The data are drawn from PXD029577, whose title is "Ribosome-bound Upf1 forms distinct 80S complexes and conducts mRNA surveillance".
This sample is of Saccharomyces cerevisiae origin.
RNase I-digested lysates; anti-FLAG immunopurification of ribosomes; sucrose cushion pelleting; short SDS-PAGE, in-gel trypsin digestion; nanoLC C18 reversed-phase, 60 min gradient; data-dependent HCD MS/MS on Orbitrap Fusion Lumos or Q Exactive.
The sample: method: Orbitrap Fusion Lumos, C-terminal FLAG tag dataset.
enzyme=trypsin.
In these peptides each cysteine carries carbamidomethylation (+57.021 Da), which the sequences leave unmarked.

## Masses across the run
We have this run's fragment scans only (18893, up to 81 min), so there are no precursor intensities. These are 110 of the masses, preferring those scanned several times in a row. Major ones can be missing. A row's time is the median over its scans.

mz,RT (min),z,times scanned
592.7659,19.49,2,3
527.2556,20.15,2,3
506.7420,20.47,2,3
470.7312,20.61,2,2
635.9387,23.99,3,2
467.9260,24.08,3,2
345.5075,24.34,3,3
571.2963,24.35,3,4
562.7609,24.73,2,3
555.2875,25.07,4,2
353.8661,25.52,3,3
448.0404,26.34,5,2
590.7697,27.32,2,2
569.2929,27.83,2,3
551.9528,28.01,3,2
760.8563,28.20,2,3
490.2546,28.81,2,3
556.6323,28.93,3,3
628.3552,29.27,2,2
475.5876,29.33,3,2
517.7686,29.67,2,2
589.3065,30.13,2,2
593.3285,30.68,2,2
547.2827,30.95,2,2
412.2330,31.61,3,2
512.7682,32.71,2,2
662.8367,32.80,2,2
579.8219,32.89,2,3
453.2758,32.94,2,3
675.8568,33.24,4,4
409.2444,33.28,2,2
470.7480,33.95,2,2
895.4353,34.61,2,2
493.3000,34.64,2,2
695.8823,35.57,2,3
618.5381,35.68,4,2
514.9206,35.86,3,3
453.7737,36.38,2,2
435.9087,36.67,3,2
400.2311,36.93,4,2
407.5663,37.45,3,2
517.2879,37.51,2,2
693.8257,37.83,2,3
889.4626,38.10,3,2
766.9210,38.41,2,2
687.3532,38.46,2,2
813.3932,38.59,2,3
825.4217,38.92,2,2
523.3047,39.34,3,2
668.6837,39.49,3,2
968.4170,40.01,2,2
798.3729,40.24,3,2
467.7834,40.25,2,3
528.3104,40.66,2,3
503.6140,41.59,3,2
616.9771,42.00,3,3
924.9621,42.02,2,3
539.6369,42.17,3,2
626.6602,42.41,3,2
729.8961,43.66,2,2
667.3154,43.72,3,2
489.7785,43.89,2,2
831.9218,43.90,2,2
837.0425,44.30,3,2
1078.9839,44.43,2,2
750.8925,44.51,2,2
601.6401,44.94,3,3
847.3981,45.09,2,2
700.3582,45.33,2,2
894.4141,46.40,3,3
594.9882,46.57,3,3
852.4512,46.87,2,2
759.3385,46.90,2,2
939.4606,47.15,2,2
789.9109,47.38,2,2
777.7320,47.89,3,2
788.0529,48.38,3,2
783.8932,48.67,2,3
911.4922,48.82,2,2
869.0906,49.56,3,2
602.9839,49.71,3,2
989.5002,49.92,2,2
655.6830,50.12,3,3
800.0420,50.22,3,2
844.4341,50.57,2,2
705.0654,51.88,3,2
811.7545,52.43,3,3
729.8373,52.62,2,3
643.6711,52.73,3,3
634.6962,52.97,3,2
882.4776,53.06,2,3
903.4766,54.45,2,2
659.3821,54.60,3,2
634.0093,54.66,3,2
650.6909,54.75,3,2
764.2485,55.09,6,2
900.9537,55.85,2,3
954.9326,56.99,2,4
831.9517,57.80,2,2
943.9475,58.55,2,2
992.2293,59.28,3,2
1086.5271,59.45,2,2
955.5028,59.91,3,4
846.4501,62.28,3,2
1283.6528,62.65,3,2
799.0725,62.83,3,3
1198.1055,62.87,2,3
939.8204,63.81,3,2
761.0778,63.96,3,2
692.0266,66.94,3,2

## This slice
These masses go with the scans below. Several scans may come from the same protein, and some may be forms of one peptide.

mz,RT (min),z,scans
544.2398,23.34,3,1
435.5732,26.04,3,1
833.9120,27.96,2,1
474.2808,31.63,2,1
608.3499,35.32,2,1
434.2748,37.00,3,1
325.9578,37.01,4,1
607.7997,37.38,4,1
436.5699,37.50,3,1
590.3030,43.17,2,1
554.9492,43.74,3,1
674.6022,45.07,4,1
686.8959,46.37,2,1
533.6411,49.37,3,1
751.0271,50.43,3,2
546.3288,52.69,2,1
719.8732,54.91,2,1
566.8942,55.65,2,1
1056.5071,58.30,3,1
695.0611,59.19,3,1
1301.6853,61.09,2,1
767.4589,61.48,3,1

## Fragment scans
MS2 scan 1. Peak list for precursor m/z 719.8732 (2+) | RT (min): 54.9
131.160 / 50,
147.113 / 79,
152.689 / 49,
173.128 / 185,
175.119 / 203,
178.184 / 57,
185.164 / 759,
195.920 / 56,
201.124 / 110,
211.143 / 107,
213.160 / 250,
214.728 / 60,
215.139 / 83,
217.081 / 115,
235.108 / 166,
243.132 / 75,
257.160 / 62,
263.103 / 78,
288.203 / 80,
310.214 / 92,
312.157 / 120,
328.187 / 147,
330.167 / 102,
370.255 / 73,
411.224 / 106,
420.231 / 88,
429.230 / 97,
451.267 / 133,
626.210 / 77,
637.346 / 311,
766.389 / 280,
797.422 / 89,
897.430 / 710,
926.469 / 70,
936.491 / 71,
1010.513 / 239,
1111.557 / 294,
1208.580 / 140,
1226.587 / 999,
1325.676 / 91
Peaks accounted for: y1 at 175.119, y2 at 288.203, y3 at 451.267, y4 at 637.346, y5 at 766.389, y6 at 897.430, y7 at 1010.513, y8 at 1111.557, y9 at 1226.587, b2 at 213.160, b3 at 328.187, b4 at 429.230, y9-H2O at 1208.580, b4-H2O at 411.224, a2 at 185.164, int. TL at 215.139, int. DT at 217.081, int. DTL-H2O at 312.157, int. DTL at 330.167
Likeliest peptide: LVDTLMEWYLR
Confidence in the match: secure, 99%
Protein: Importin beta-like protein KAP120 (KAP120, Q02932)

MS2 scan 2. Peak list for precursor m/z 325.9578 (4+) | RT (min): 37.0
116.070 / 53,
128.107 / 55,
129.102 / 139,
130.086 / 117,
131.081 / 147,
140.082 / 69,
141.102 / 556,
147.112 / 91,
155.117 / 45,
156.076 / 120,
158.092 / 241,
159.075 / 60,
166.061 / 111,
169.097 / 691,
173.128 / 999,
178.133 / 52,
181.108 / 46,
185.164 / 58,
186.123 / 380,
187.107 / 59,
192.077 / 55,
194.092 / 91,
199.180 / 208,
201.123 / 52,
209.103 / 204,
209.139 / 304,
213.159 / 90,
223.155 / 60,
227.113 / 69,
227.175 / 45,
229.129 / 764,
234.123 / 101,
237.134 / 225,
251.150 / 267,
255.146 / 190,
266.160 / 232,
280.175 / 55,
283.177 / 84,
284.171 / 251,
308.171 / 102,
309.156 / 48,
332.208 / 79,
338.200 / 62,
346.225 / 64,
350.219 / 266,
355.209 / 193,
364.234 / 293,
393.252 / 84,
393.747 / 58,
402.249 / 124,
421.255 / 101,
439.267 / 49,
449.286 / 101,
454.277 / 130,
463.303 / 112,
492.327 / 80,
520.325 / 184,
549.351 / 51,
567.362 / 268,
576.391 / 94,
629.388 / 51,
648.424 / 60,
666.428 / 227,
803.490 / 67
Peaks accounted for: y1 at 147.112, y2 at 284.171, y3 at 355.209, y4 at 454.277, y5 at 567.362, y6 at 666.428, y7 at 803.490, y7++ at 402.249, b2 at 159.075, y1-H2O at 129.102, y1-NH3 at 130.086, y2-H2O at 266.160, a2 at 131.081
Likeliest peptide: ASLLLHVLVAHK
Confidence in the match: secure, 99%
Protein: Fatty acid synthase subunit alpha (FAS2, P19097)

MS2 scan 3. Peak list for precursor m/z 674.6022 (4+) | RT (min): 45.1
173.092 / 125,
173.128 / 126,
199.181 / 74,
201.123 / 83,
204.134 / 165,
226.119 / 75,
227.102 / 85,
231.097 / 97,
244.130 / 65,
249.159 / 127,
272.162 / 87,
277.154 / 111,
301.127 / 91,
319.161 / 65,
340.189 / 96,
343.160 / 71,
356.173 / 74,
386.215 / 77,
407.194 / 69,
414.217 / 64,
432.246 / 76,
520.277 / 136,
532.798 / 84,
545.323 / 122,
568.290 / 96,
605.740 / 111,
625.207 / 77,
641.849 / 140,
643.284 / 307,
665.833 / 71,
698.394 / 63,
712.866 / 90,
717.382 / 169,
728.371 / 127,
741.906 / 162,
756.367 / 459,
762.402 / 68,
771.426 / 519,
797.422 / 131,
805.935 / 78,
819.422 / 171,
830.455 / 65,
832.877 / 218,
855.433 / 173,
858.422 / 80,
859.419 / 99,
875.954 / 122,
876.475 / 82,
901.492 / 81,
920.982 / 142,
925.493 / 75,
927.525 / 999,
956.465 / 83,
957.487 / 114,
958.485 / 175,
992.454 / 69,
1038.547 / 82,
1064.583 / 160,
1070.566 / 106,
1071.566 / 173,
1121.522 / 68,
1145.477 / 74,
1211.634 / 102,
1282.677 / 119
Peaks accounted for: y6 at 717.382, y8 at 927.525, y9 at 1064.583, y9++ at 532.798, y11 at 1282.677, y11++ at 641.849, y12++ at 698.394, y13++ at 741.906, y14++ at 805.935, y16++ at 920.982, b2 at 301.127, b3 at 414.217, b5 at 643.284, b6 at 756.367, b7 at 855.433, y14-NH3++ at 797.422, a3 at 386.215, a6 at 728.371, int. TA at 173.092, int. VT-CO at 173.128, int. VT at 201.123, int. TE at 231.097, int. SIA at 272.162, int. LND at 343.160, int. AFH at 356.173
Likeliest peptide: YHLNDIVTEQSIAFHPLTAEQLR
Confidence in the match: secure, 99%
Protein: Importin beta-like protein KAP120 (KAP120, Q02932)

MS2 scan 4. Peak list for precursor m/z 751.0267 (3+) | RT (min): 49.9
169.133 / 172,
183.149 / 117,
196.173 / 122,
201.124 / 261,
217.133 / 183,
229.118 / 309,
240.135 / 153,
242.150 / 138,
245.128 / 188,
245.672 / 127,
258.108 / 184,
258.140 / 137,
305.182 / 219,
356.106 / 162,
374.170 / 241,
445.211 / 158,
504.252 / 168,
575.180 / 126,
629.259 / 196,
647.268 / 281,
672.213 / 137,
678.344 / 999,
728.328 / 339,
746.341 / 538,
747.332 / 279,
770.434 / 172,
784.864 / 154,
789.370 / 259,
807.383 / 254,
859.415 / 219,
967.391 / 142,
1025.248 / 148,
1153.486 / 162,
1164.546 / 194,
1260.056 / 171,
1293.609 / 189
Peaks accounted for: y3 at 305.182, y6 at 678.344, y7 at 807.383, y10 at 1164.546, y11 at 1293.609, b5 at 647.268, b6 at 746.341, b7 at 859.415, y7-H2O at 789.370, b5-H2O at 629.259, b6-H2O at 728.328, int. EV-CO at 201.124, int. PF-CO at 217.133, int. EV at 229.118, int. IQ at 242.150, int. PF at 245.128, int. QE at 258.108, int. EPF at 374.170, int. PFEA at 445.211
Likeliest peptide: EM[Oxidation]IQEVIVEEDLEPFEASK
Confidence in the match: probable, 90%
Protein: Fatty acid synthase subunit alpha (FAS2, P19097)

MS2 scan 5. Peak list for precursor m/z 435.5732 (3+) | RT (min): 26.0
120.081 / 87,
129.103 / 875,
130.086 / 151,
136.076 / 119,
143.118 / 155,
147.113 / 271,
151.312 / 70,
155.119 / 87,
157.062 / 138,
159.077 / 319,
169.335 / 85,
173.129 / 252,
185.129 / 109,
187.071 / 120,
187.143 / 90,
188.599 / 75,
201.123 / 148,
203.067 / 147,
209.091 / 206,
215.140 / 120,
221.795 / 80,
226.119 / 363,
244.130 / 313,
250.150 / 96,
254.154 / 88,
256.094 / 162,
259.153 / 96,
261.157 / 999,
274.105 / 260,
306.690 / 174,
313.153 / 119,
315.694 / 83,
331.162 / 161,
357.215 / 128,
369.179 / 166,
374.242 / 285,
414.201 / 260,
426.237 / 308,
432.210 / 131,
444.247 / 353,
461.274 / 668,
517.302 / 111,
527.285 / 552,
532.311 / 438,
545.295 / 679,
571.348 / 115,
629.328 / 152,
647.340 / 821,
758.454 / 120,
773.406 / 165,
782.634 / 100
Peaks accounted for: y1 at 147.113, y2 at 261.157, y3 at 374.242, y4 at 461.274, y5 at 532.311, y6 at 647.340, b2 at 203.067, b3 at 331.162, b4 at 444.247, b5 at 545.295, b7 at 773.406, y1-H2O at 129.103, y1-NH3 at 130.086, y2-NH3 at 244.130, y3-NH3 at 357.215, y6-H2O at 629.328, b3-H2O at 313.153, b4-H2O at 426.237, b5-H2O at 527.285, a5 at 517.302, int. AS at 159.077, int. SI-CO at 173.129, int. DA at 187.071, int. LT-CO at 187.143, int. SI at 201.123, int. LT at 215.140, int. DAS-H2O at 256.094, int. DAS at 274.105
Likeliest peptide: SDKLTIDASINK
Confidence in the match: secure, 99%
Protein: Importin beta-like protein KAP120 (KAP120, Q02932)

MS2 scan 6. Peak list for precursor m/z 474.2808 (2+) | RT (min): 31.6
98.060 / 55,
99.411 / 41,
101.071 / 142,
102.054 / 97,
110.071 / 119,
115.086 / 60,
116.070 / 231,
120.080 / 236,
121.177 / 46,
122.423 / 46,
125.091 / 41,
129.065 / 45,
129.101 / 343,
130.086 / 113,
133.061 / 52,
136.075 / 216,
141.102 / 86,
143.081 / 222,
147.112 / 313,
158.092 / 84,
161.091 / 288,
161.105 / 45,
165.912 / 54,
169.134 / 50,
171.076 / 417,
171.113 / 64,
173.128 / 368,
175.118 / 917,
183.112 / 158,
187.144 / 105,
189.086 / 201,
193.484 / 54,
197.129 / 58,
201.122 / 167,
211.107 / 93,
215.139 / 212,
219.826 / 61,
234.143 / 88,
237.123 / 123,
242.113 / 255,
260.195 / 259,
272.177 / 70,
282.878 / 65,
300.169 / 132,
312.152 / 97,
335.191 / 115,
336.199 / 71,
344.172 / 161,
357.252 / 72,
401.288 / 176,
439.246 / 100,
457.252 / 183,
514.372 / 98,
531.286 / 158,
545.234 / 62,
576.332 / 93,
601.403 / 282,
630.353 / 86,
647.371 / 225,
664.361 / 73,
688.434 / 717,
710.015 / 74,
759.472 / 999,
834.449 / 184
Peaks accounted for: y1 at 175.118, y3 at 401.288, y4 at 514.372, y5 at 601.403, y6 at 688.434, y7 at 759.472, b2 at 189.086, y1-NH3 at 158.092, b2-H2O at 171.076, b3-H2O at 242.113, a2 at 161.091, int. SL-CO at 173.128, int. SL-H2O at 183.112, int. SL at 201.122
Likeliest peptide: STASSLLLR
Confidence in the match: secure, 99%
Protein: Ubiquitin-conjugating enzyme E2-34 kDa (CDC34, P14682)

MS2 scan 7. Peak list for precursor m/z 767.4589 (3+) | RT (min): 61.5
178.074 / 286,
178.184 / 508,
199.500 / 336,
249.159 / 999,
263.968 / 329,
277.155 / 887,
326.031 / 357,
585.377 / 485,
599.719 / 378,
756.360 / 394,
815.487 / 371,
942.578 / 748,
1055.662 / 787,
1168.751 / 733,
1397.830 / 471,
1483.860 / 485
Peaks accounted for: y5 at 585.377, y8 at 942.578, y9 at 1055.662, y10 at 1168.751, b2 at 277.155, a2 at 249.159
Likeliest peptide: LYVLNTLSDIIIQTKPLISR
Confidence in the match: probable, 90%
Protein: Importin beta-like protein KAP120 (KAP120, Q02932)

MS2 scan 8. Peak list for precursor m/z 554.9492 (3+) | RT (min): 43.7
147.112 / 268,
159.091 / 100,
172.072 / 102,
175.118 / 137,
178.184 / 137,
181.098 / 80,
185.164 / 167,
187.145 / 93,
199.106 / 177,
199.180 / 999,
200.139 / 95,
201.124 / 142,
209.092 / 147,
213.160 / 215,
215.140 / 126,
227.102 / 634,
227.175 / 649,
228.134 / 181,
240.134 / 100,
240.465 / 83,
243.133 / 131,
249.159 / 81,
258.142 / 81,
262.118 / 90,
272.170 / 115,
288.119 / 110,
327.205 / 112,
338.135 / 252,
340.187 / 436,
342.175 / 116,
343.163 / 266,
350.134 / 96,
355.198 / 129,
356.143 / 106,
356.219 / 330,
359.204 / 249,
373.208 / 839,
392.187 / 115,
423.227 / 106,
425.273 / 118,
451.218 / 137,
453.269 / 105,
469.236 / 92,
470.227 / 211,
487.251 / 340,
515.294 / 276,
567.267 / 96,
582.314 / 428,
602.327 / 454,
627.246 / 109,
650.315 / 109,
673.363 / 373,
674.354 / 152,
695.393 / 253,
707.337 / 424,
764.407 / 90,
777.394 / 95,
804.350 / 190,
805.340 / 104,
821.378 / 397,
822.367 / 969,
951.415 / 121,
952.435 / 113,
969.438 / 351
Peaks accounted for: y1 at 147.112, y3 at 373.208, y4 at 487.251, y5 at 650.315, y6 at 707.337, y7 at 821.378, b2 at 227.175, b3 at 356.219, b4 at 453.269, b5 at 582.314, b6 at 695.393, y2-H2O at 258.142, y3-H2O at 355.198, y4-H2O at 469.236, y4-NH3 at 470.227, y7-NH3 at 804.350, y8-NH3 at 951.415, a2 at 199.180, a4 at 425.273, int. NG at 172.072, int. EP-CO at 199.106, int. EP-H2O at 209.092, int. IE-CO at 215.140, int. EP at 227.102, int. IE at 243.133, int. FN at 262.118, int. EPE-H2O at 338.135, int. IEP at 340.187, int. EPE at 356.143
Likeliest peptide: LIEPELFNGYNPEK
Confidence in the match: secure, 99%
Protein: Fatty acid synthase subunit alpha (FAS2, P19097)

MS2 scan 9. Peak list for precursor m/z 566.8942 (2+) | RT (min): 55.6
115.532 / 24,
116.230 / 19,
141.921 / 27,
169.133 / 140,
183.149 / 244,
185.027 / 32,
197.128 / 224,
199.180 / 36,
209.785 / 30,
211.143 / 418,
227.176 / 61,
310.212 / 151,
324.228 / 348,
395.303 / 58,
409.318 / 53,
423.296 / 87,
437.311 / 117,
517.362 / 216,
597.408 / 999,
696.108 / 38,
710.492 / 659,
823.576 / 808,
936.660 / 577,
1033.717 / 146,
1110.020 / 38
Peaks accounted for: y5 at 597.408, y6 at 710.492, y7 at 823.576, y8 at 936.660, y9 at 1033.717, y9++ at 517.362, b2 at 197.128, b3 at 310.212, b4 at 423.296, a2 at 169.133, a4 at 395.303, int. PL-CO at 183.149, int. LI-CO at 199.180, int. PL at 211.143, int. LI at 227.176, int. PLI at 324.228, int. PLIL at 437.311
Likeliest peptide: VPLILPLIVR
Confidence in the match: secure, 99%
Protein: Importin beta-like protein KAP120 (KAP120, Q02932)

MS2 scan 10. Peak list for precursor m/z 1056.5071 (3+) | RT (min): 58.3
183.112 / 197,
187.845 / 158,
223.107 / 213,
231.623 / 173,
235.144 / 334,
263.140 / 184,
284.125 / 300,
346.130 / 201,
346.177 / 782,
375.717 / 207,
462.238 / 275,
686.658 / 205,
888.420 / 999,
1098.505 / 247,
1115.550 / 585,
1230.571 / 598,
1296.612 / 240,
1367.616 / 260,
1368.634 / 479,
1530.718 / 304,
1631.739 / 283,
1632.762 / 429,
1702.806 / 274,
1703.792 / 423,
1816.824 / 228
Peaks accounted for: y8 at 888.420, y10 at 1115.550, y11 at 1230.571, y12 at 1367.616, y13 at 1530.718, y14 at 1631.739, y15 at 1702.806, y10-NH3 at 1098.505, b2-H2O at 183.112, b3-H2O at 346.177, int. YV-CO at 235.144, int. YV at 263.140, int. PDA at 284.125
Likeliest peptide: ISYVNPDALMTFLATYHDNLPTSNENAR
Confidence in the match: probable, 90%
Protein: Importin beta-like protein KAP120 (KAP120, Q02932)

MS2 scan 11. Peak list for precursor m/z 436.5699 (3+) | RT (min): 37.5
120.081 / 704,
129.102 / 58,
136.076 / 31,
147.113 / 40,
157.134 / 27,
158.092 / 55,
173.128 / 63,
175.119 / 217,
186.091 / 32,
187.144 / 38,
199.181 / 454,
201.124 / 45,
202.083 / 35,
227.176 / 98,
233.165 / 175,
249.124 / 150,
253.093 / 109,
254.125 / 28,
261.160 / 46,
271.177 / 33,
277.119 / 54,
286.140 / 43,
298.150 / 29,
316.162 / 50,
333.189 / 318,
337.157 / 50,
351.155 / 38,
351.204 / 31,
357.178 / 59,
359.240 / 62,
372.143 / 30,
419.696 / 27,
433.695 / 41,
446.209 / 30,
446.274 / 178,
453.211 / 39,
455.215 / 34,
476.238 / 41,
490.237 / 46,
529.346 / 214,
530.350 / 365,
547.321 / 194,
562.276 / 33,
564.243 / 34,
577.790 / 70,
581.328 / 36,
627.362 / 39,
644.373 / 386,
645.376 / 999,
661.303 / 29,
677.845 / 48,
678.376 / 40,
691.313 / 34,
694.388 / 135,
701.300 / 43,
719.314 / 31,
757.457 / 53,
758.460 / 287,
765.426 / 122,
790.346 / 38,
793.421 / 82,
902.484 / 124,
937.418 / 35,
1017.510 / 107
Peaks accounted for: y1 at 147.113, y6 at 793.421, b2 at 201.124, y1-H2O at 129.102, a2 at 173.128, imm F at 120.081
Likeliest peptide: LSNSLDDFLRK
Confidence in the match: probable, 90%
Protein: Importin beta-like protein KAP120 (KAP120, Q02932)

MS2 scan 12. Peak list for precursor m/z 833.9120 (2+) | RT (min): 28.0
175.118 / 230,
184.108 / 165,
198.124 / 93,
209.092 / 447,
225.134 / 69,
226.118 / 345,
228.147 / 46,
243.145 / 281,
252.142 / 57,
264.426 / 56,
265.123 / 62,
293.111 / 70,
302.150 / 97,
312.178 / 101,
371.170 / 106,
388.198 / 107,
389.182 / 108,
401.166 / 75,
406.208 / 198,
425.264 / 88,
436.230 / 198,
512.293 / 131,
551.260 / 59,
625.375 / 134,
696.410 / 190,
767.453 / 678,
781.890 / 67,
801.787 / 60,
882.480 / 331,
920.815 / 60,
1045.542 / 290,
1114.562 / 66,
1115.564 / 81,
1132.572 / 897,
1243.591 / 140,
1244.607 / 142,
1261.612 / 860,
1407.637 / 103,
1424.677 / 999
Peaks accounted for: y1 at 175.118, y2 at 312.178, y3 at 425.264, y4 at 512.293, y5 at 625.375, y6 at 696.410, y7 at 767.453, y8 at 882.480, y9 at 1045.542, y10 at 1132.572, y11 at 1261.612, y12 at 1424.677, b2 at 243.145, b3 at 406.208, y10-H2O at 1114.562, y11-H2O at 1243.591, y12-NH3 at 1407.637, b2-H2O at 225.134, b2-NH3 at 226.118, b3-H2O at 388.198, b3-NH3 at 389.182, int. YE at 293.111, y10-H2O isotope at 1115.564
Likeliest peptide: NKYESYDAALSLHR
Confidence in the match: secure, 99%
Protein: Fatty acid synthase subunit alpha (FAS2, P19097)

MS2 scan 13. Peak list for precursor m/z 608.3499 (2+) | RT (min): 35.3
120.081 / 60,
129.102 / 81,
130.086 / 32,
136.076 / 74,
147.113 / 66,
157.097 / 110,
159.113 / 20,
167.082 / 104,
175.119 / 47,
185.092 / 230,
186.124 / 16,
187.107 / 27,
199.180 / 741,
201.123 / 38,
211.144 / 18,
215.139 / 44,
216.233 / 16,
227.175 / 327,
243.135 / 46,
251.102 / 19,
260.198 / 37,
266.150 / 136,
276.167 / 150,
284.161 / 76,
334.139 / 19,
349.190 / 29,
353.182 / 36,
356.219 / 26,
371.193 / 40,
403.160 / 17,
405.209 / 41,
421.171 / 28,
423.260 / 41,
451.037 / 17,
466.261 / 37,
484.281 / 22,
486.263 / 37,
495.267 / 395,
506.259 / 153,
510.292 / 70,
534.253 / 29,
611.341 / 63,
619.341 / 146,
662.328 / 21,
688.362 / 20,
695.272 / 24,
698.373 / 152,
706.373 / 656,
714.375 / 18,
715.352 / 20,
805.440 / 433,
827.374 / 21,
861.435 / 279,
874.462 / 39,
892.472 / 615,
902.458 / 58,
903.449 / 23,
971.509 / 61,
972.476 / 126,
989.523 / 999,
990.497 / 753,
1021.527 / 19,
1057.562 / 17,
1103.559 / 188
Peaks accounted for: y1 at 175.119, y2 at 276.167, y3 at 405.209, y4 at 506.259, y5 at 619.341, y6 at 706.373, y7 at 805.440, y8 at 892.472, y9 at 989.523, y9++ at 495.267, b2 at 227.175, y6-H2O at 688.362, y8-H2O at 874.462, y9-H2O at 971.509, y9-H2O++ at 486.263, a2 at 199.180, int. PS-CO at 157.097, int. SV-CO at 159.113, int. PS-H2O at 167.082, int. PS at 185.092, int. SV at 187.107, int. SL at 201.123, int. LP at 211.144, int. LT at 215.139, int. PSV-H2O at 266.150, int. PSV at 284.161, int. PSVS at 371.193
Likeliest peptide: ILPSVSLTETR
Confidence in the match: secure, 99%
Protein: Importin beta-like protein KAP120 (KAP120, Q02932)
Likely interfering peptide: ILEYSTSYLK [z=2] - y1 at 147.113, y2 at 260.198, b3 at 356.219, y3 at 423.260, y4 at 510.292, y5 at 611.341, y6 at 698.373, y7 at 861.435, y9 at 1103.559

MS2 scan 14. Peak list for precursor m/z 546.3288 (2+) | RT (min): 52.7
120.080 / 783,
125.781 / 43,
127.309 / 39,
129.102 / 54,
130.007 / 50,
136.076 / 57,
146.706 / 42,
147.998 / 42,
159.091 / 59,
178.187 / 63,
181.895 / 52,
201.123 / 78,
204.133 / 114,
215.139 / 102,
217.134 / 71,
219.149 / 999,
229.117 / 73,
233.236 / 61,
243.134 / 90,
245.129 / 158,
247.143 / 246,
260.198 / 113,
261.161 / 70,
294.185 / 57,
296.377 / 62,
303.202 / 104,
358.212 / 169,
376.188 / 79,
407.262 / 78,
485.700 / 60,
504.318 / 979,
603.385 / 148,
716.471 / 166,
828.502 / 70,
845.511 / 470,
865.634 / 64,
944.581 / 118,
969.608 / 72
Peaks accounted for: y2 at 260.198, y3 at 407.262, y4 at 504.318, y5 at 603.385, y6 at 716.471, y7 at 845.511, y8 at 944.581, b2 at 247.143, b3 at 376.188, y1-H2O at 129.102, a2 at 219.149, int. VE-CO at 201.123, int. EL-CO at 215.139, int. PF-CO at 217.134, int. VE at 229.117, int. EL at 243.134, int. PF at 245.129, int. FL at 261.161, int. PFL at 358.212, imm F at 120.080
Likeliest peptide: FVELVPFLK
Confidence in the match: secure, 99%
Protein: Importin beta-like protein KAP120 (KAP120, Q02932)

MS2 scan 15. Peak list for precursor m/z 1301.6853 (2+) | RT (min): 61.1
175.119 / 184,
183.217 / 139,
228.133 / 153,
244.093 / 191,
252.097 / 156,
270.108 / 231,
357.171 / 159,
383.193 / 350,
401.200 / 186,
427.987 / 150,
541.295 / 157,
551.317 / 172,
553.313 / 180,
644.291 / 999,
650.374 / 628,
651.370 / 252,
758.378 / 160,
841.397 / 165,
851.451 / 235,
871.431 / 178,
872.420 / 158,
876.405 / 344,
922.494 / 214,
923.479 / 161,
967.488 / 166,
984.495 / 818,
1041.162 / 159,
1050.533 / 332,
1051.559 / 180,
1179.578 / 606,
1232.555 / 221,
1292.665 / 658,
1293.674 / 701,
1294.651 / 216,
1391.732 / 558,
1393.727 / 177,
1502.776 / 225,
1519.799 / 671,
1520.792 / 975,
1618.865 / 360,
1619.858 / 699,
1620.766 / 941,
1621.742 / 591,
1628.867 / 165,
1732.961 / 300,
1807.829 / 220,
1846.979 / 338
Peaks accounted for: y1 at 175.119, y4 at 553.313, y5 at 650.374, y7 at 851.451, y8 at 922.494, y9 at 1050.533, y10 at 1179.578, y11 at 1292.665, y12 at 1391.732, y13 at 1519.799, y14 at 1618.865, b4 at 401.200, b6 at 644.291, b8 at 871.431, b9 at 984.495, y13-NH3 at 1502.776, b3-H2O at 270.108, b4-H2O at 383.193, b9-NH3 at 967.488, b12-NH3 at 1293.674, int. LN at 228.133, int. NE at 244.093, y13 isotope at 1520.792, y14 isotope at 1619.858
Likeliest peptide: [Acetyl]-ASSLNELNLVQVLEQASNPQHIR
Confidence in the match: secure, 99%
Protein: Importin beta-like protein KAP120 (KAP120, Q02932)

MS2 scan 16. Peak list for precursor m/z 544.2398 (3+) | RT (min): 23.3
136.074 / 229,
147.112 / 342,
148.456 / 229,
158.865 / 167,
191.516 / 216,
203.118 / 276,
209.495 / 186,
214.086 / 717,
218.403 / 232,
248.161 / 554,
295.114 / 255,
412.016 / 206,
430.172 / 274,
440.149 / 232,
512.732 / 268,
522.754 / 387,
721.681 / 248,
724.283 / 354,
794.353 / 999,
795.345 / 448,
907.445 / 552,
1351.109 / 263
Peaks accounted for: y1 at 147.112, y2 at 248.161, y7 at 794.353, y8 at 907.445, y9++ at 522.754, b2 at 295.114, b5 at 724.283, int. EYH at 430.172, int. M[Oxidation]EY at 440.149, imm Y at 136.074
Likeliest peptide: FM[Oxidation]EYHISNTDETK
Confidence in the match: secure, 99%
Protein: Fatty acid synthase subunit alpha (FAS2, P19097)

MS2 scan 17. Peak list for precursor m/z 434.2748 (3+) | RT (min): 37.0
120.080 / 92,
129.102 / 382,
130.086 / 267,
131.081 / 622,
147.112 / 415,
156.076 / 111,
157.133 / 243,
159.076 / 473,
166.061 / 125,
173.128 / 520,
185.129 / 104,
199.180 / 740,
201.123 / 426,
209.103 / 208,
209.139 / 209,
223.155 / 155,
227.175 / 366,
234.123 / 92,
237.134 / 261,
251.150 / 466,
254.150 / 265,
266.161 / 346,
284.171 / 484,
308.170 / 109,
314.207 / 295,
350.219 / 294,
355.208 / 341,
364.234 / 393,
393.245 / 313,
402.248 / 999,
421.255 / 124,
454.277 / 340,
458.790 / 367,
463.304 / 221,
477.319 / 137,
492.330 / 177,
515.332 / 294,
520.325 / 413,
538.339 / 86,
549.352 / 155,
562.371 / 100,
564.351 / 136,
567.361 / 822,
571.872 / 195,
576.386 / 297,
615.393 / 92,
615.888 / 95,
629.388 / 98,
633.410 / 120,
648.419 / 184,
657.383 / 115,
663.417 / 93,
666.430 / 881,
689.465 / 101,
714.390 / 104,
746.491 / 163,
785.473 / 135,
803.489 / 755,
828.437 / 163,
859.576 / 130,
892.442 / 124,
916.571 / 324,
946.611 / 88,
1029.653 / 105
The same neutral mass as scan 2, at another charge and at about the same time. Shared peaks include that scan's y1, y2, y3, y4, y5, y6, y7 and y7++.
Peaks accounted for: y1 at 147.112, y2 at 284.171, y3 at 355.208, y4 at 454.277, y5 at 567.361, y6 at 666.430, y7 at 803.489, y7++ at 402.248, y8 at 916.571, y8++ at 458.790, y9 at 1029.653, y9++ at 515.332, y10++ at 571.872, y11++ at 615.393, b2 at 159.076, b9 at 946.611, y1-H2O at 129.102, y1-NH3 at 130.086, y2-H2O at 266.161, b3-H2O at 254.150, a2 at 131.081, int. SL-CO at 173.128, int. LL-CO at 199.180, int. SL at 201.123, int. AH at 209.103, int. HV-CO at 209.139, int. LH-CO at 223.155, int. LL at 227.175, int. HV at 237.134, int. LH at 251.150, int. VAH at 308.170, int. SLL at 314.207, int. LHV at 350.219, int. LLH at 364.234, int. LVAH at 421.255, int. LLHV at 463.304, int. LLLH at 477.319, y11++ isotope at 615.888
Likeliest peptide: ASLLLHVLVAHK
Confidence in the match: secure, 99%
Protein: Fatty acid synthase subunit alpha (FAS2, P19097)

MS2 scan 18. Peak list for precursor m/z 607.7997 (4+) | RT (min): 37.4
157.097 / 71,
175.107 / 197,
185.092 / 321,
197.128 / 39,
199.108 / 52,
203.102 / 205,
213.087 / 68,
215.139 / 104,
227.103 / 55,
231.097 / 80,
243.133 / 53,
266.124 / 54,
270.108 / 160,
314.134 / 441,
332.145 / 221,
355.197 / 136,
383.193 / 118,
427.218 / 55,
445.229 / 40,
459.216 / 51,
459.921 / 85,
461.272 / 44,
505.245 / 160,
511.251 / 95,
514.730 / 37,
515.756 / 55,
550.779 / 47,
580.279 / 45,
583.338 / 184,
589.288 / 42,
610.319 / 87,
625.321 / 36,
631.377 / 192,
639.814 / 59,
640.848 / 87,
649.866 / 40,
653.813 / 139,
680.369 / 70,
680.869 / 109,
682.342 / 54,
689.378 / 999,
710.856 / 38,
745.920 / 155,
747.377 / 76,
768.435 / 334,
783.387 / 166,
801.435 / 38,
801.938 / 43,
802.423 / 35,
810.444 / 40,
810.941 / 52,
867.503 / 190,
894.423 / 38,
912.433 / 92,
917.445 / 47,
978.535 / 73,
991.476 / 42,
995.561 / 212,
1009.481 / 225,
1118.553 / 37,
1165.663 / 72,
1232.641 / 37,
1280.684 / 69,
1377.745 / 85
Peaks accounted for: y5 at 625.321, y6 at 682.342, y7 at 783.387, y8 at 912.433, y9 at 1009.481, y9++ at 505.245, b2 at 266.124, b8++ at 459.216, b9++ at 515.756, b10++ at 589.288, b11++ at 653.813, y7-H2O++ at 383.193, y8-H2O at 894.423, y9-H2O at 991.476, y13-H2O++ at 747.377, b10-H2O++ at 580.279
Likeliest peptide: HQHGDKVDIFEIPETGEYSVK
Confidence in the match: secure, 99%
Protein: Fatty acid synthase subunit alpha (FAS2, P19097)

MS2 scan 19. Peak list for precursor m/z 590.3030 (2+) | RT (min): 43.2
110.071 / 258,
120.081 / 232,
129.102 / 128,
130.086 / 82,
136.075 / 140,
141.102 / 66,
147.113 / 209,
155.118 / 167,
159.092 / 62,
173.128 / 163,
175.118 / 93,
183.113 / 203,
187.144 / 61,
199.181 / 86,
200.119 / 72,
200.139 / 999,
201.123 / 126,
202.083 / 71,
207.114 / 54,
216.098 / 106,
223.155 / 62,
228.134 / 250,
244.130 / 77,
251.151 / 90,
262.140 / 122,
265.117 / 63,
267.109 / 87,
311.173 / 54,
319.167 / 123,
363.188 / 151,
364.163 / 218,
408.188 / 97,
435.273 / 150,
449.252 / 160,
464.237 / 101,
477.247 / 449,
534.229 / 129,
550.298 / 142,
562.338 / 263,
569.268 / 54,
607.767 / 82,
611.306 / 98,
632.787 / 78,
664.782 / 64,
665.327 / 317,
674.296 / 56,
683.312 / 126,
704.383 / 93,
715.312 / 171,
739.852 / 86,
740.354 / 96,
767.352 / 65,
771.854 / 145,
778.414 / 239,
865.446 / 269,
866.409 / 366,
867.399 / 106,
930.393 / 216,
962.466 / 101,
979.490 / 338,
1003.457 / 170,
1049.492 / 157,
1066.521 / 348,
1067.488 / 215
Peaks accounted for: y1 at 175.118, y3 at 435.273, y4 at 550.298, y5 at 665.327, y6 at 778.414, y7 at 865.446, y8 at 979.490, y9 at 1066.521, b2 at 201.123, y8-NH3 at 962.466, y9-NH3 at 1049.492, b2-H2O at 183.113, a2 at 173.128, imm F at 120.081
Likeliest peptide: LSNSLDDFLR
Confidence in the match: secure, 99%
Protein: Importin beta-like protein KAP120 (KAP120, Q02932)

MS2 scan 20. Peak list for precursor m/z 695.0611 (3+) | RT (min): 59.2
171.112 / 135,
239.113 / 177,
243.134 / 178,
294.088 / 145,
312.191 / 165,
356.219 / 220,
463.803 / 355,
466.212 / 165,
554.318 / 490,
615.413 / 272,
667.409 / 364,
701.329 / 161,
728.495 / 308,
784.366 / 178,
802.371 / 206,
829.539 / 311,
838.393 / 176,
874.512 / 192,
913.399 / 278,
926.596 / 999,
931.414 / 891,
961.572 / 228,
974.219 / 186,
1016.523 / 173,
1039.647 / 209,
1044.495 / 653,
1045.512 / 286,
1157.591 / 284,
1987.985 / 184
Peaks accounted for: y5 at 615.413, y6 at 728.495, y7 at 829.539, y8 at 926.596, y8++ at 463.803, b6 at 701.329, b7 at 802.371, b8 at 931.414, b8++ at 466.212, b9 at 1044.495, b10 at 1157.591, b7-H2O at 784.366, b8-H2O at 913.399, int. GI at 171.112, int. TH at 239.113, int. IE at 243.134, int. LPT at 312.191, int. EIL at 356.219, int. PTLLE at 554.318, int. PTLLEI at 667.409
Likeliest peptide: YGIETHTEILPTLLEIIK
Confidence in the match: probable, 90%
Protein: Importin beta-like protein KAP120 (KAP120, Q02932)

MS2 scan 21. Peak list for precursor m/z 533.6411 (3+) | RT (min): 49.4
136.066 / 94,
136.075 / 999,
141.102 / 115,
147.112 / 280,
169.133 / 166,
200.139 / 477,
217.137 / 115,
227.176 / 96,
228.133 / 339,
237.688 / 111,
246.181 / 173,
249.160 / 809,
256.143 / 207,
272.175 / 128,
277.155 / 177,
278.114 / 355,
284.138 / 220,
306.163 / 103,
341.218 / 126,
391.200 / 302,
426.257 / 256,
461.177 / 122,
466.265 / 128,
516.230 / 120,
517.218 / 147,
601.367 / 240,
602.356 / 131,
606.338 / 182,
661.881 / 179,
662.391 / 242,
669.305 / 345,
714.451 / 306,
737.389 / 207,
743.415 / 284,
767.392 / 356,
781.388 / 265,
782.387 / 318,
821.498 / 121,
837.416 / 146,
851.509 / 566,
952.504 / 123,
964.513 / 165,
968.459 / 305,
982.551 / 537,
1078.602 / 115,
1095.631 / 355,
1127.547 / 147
Peaks accounted for: y1 at 147.112, y2 at 246.181, y5 at 601.367, y6 at 714.451, y7 at 851.509, y7++ at 426.257, y8 at 982.551, y9 at 1095.631, y11++ at 661.881, y12++ at 743.415, b2 at 277.155, b3 at 391.200, y9-NH3 at 1078.602, a2 at 249.160, int. NI-CO at 200.139, int. IL at 227.176, int. NI at 228.133, int. YN at 278.114, int. NIL at 341.218, imm Y at 136.075
Likeliest peptide: IYNILMHINQIVK
Confidence in the match: secure, 99%
Protein: Importin beta-like protein KAP120 (KAP120, Q02932)

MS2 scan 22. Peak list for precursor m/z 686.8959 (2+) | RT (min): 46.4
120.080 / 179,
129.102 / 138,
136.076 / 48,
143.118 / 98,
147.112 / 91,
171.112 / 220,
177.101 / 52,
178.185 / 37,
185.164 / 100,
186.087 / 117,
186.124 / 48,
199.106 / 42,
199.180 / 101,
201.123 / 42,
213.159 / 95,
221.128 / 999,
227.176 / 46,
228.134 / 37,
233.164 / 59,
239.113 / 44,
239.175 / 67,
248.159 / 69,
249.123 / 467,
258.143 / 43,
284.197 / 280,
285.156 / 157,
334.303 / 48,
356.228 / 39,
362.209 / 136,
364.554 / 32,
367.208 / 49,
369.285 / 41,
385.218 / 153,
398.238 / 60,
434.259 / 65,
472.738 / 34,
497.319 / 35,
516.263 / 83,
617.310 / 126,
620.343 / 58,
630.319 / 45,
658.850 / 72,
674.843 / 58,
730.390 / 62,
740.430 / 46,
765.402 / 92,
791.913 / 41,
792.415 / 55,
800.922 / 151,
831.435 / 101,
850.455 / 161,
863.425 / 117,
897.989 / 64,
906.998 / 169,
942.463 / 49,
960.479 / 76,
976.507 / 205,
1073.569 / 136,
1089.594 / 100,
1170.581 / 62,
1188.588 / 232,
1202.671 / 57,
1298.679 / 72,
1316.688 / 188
Peaks accounted for: y1 at 147.112, y4 at 434.259, y5 at 620.343, y7 at 863.425, y8 at 976.507, y9 at 1089.594, y10 at 1202.671, b2 at 171.112, b3 at 284.197, y1-H2O at 129.102, a2 at 143.118
Likeliest peptide: VALIINEWSTVK
Confidence in the match: secure, 99%
Protein: Importin beta-like protein KAP120 (KAP120, Q02932)

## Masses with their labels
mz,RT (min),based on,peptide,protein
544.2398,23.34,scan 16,FM[Oxidation]EYHISNTDETK,FAS2
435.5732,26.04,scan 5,SDKLTIDASINK,KAP120
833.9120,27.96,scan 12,NKYESYDAALSLHR,FAS2
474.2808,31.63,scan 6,STASSLLLR,CDC34
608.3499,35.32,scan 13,ILPSVSLTETR,KAP120
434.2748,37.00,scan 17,ASLLLHVLVAHK,FAS2
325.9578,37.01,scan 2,ASLLLHVLVAHK,FAS2
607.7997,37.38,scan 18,HQHGDKVDIFEIPETGEYSVK,FAS2
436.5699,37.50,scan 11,LSNSLDDFLRK,KAP120
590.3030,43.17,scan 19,LSNSLDDFLR,KAP120
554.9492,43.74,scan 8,LIEPELFNGYNPEK,FAS2
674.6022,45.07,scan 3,YHLNDIVTEQSIAFHPLTAEQLR,KAP120
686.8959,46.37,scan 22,VALIINEWSTVK,KAP120
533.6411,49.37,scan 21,IYNILMHINQIVK,KAP120
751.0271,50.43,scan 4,EM[Oxidation]IQEVIVEEDLEPFEASK,FAS2
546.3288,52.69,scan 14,FVELVPFLK,KAP120
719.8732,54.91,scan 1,LVDTLMEWYLR,KAP120
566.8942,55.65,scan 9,VPLILPLIVR,KAP120
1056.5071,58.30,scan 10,ISYVNPDALMTFLATYHDNLPTSNENAR,KAP120
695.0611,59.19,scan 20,YGIETHTEILPTLLEIIK,KAP120
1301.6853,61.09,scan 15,[Acetyl]-ASSLNELNLVQVLEQASNPQHIR,KAP120
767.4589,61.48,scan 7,LYVLNTLSDIIIQTKPLISR,KAP120

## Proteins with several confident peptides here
- Scans 1, 3, 5, 7, 9, 10, 11, 13, 14, 15, 19, 20, 21 and 22: 14 peptides of Importin beta-like protein KAP120 (KAP120, Q02932). These scans cover residues 2-24, 151-163, 181-190, 355-366, 380-390, 453-463, 512-523, 585-615, 711-737, 833-860 and 946-968 of its 1032 residues.
- Scans 2, 4, 8, 12, 16, 17 and 18: 6 peptides of Fatty acid synthase subunit alpha (FAS2, P19097). These scans cover residues 63-76, 147-158, 450-462, 1105-1118, 1120-1138 and 1146-1166 of its 1887 residues.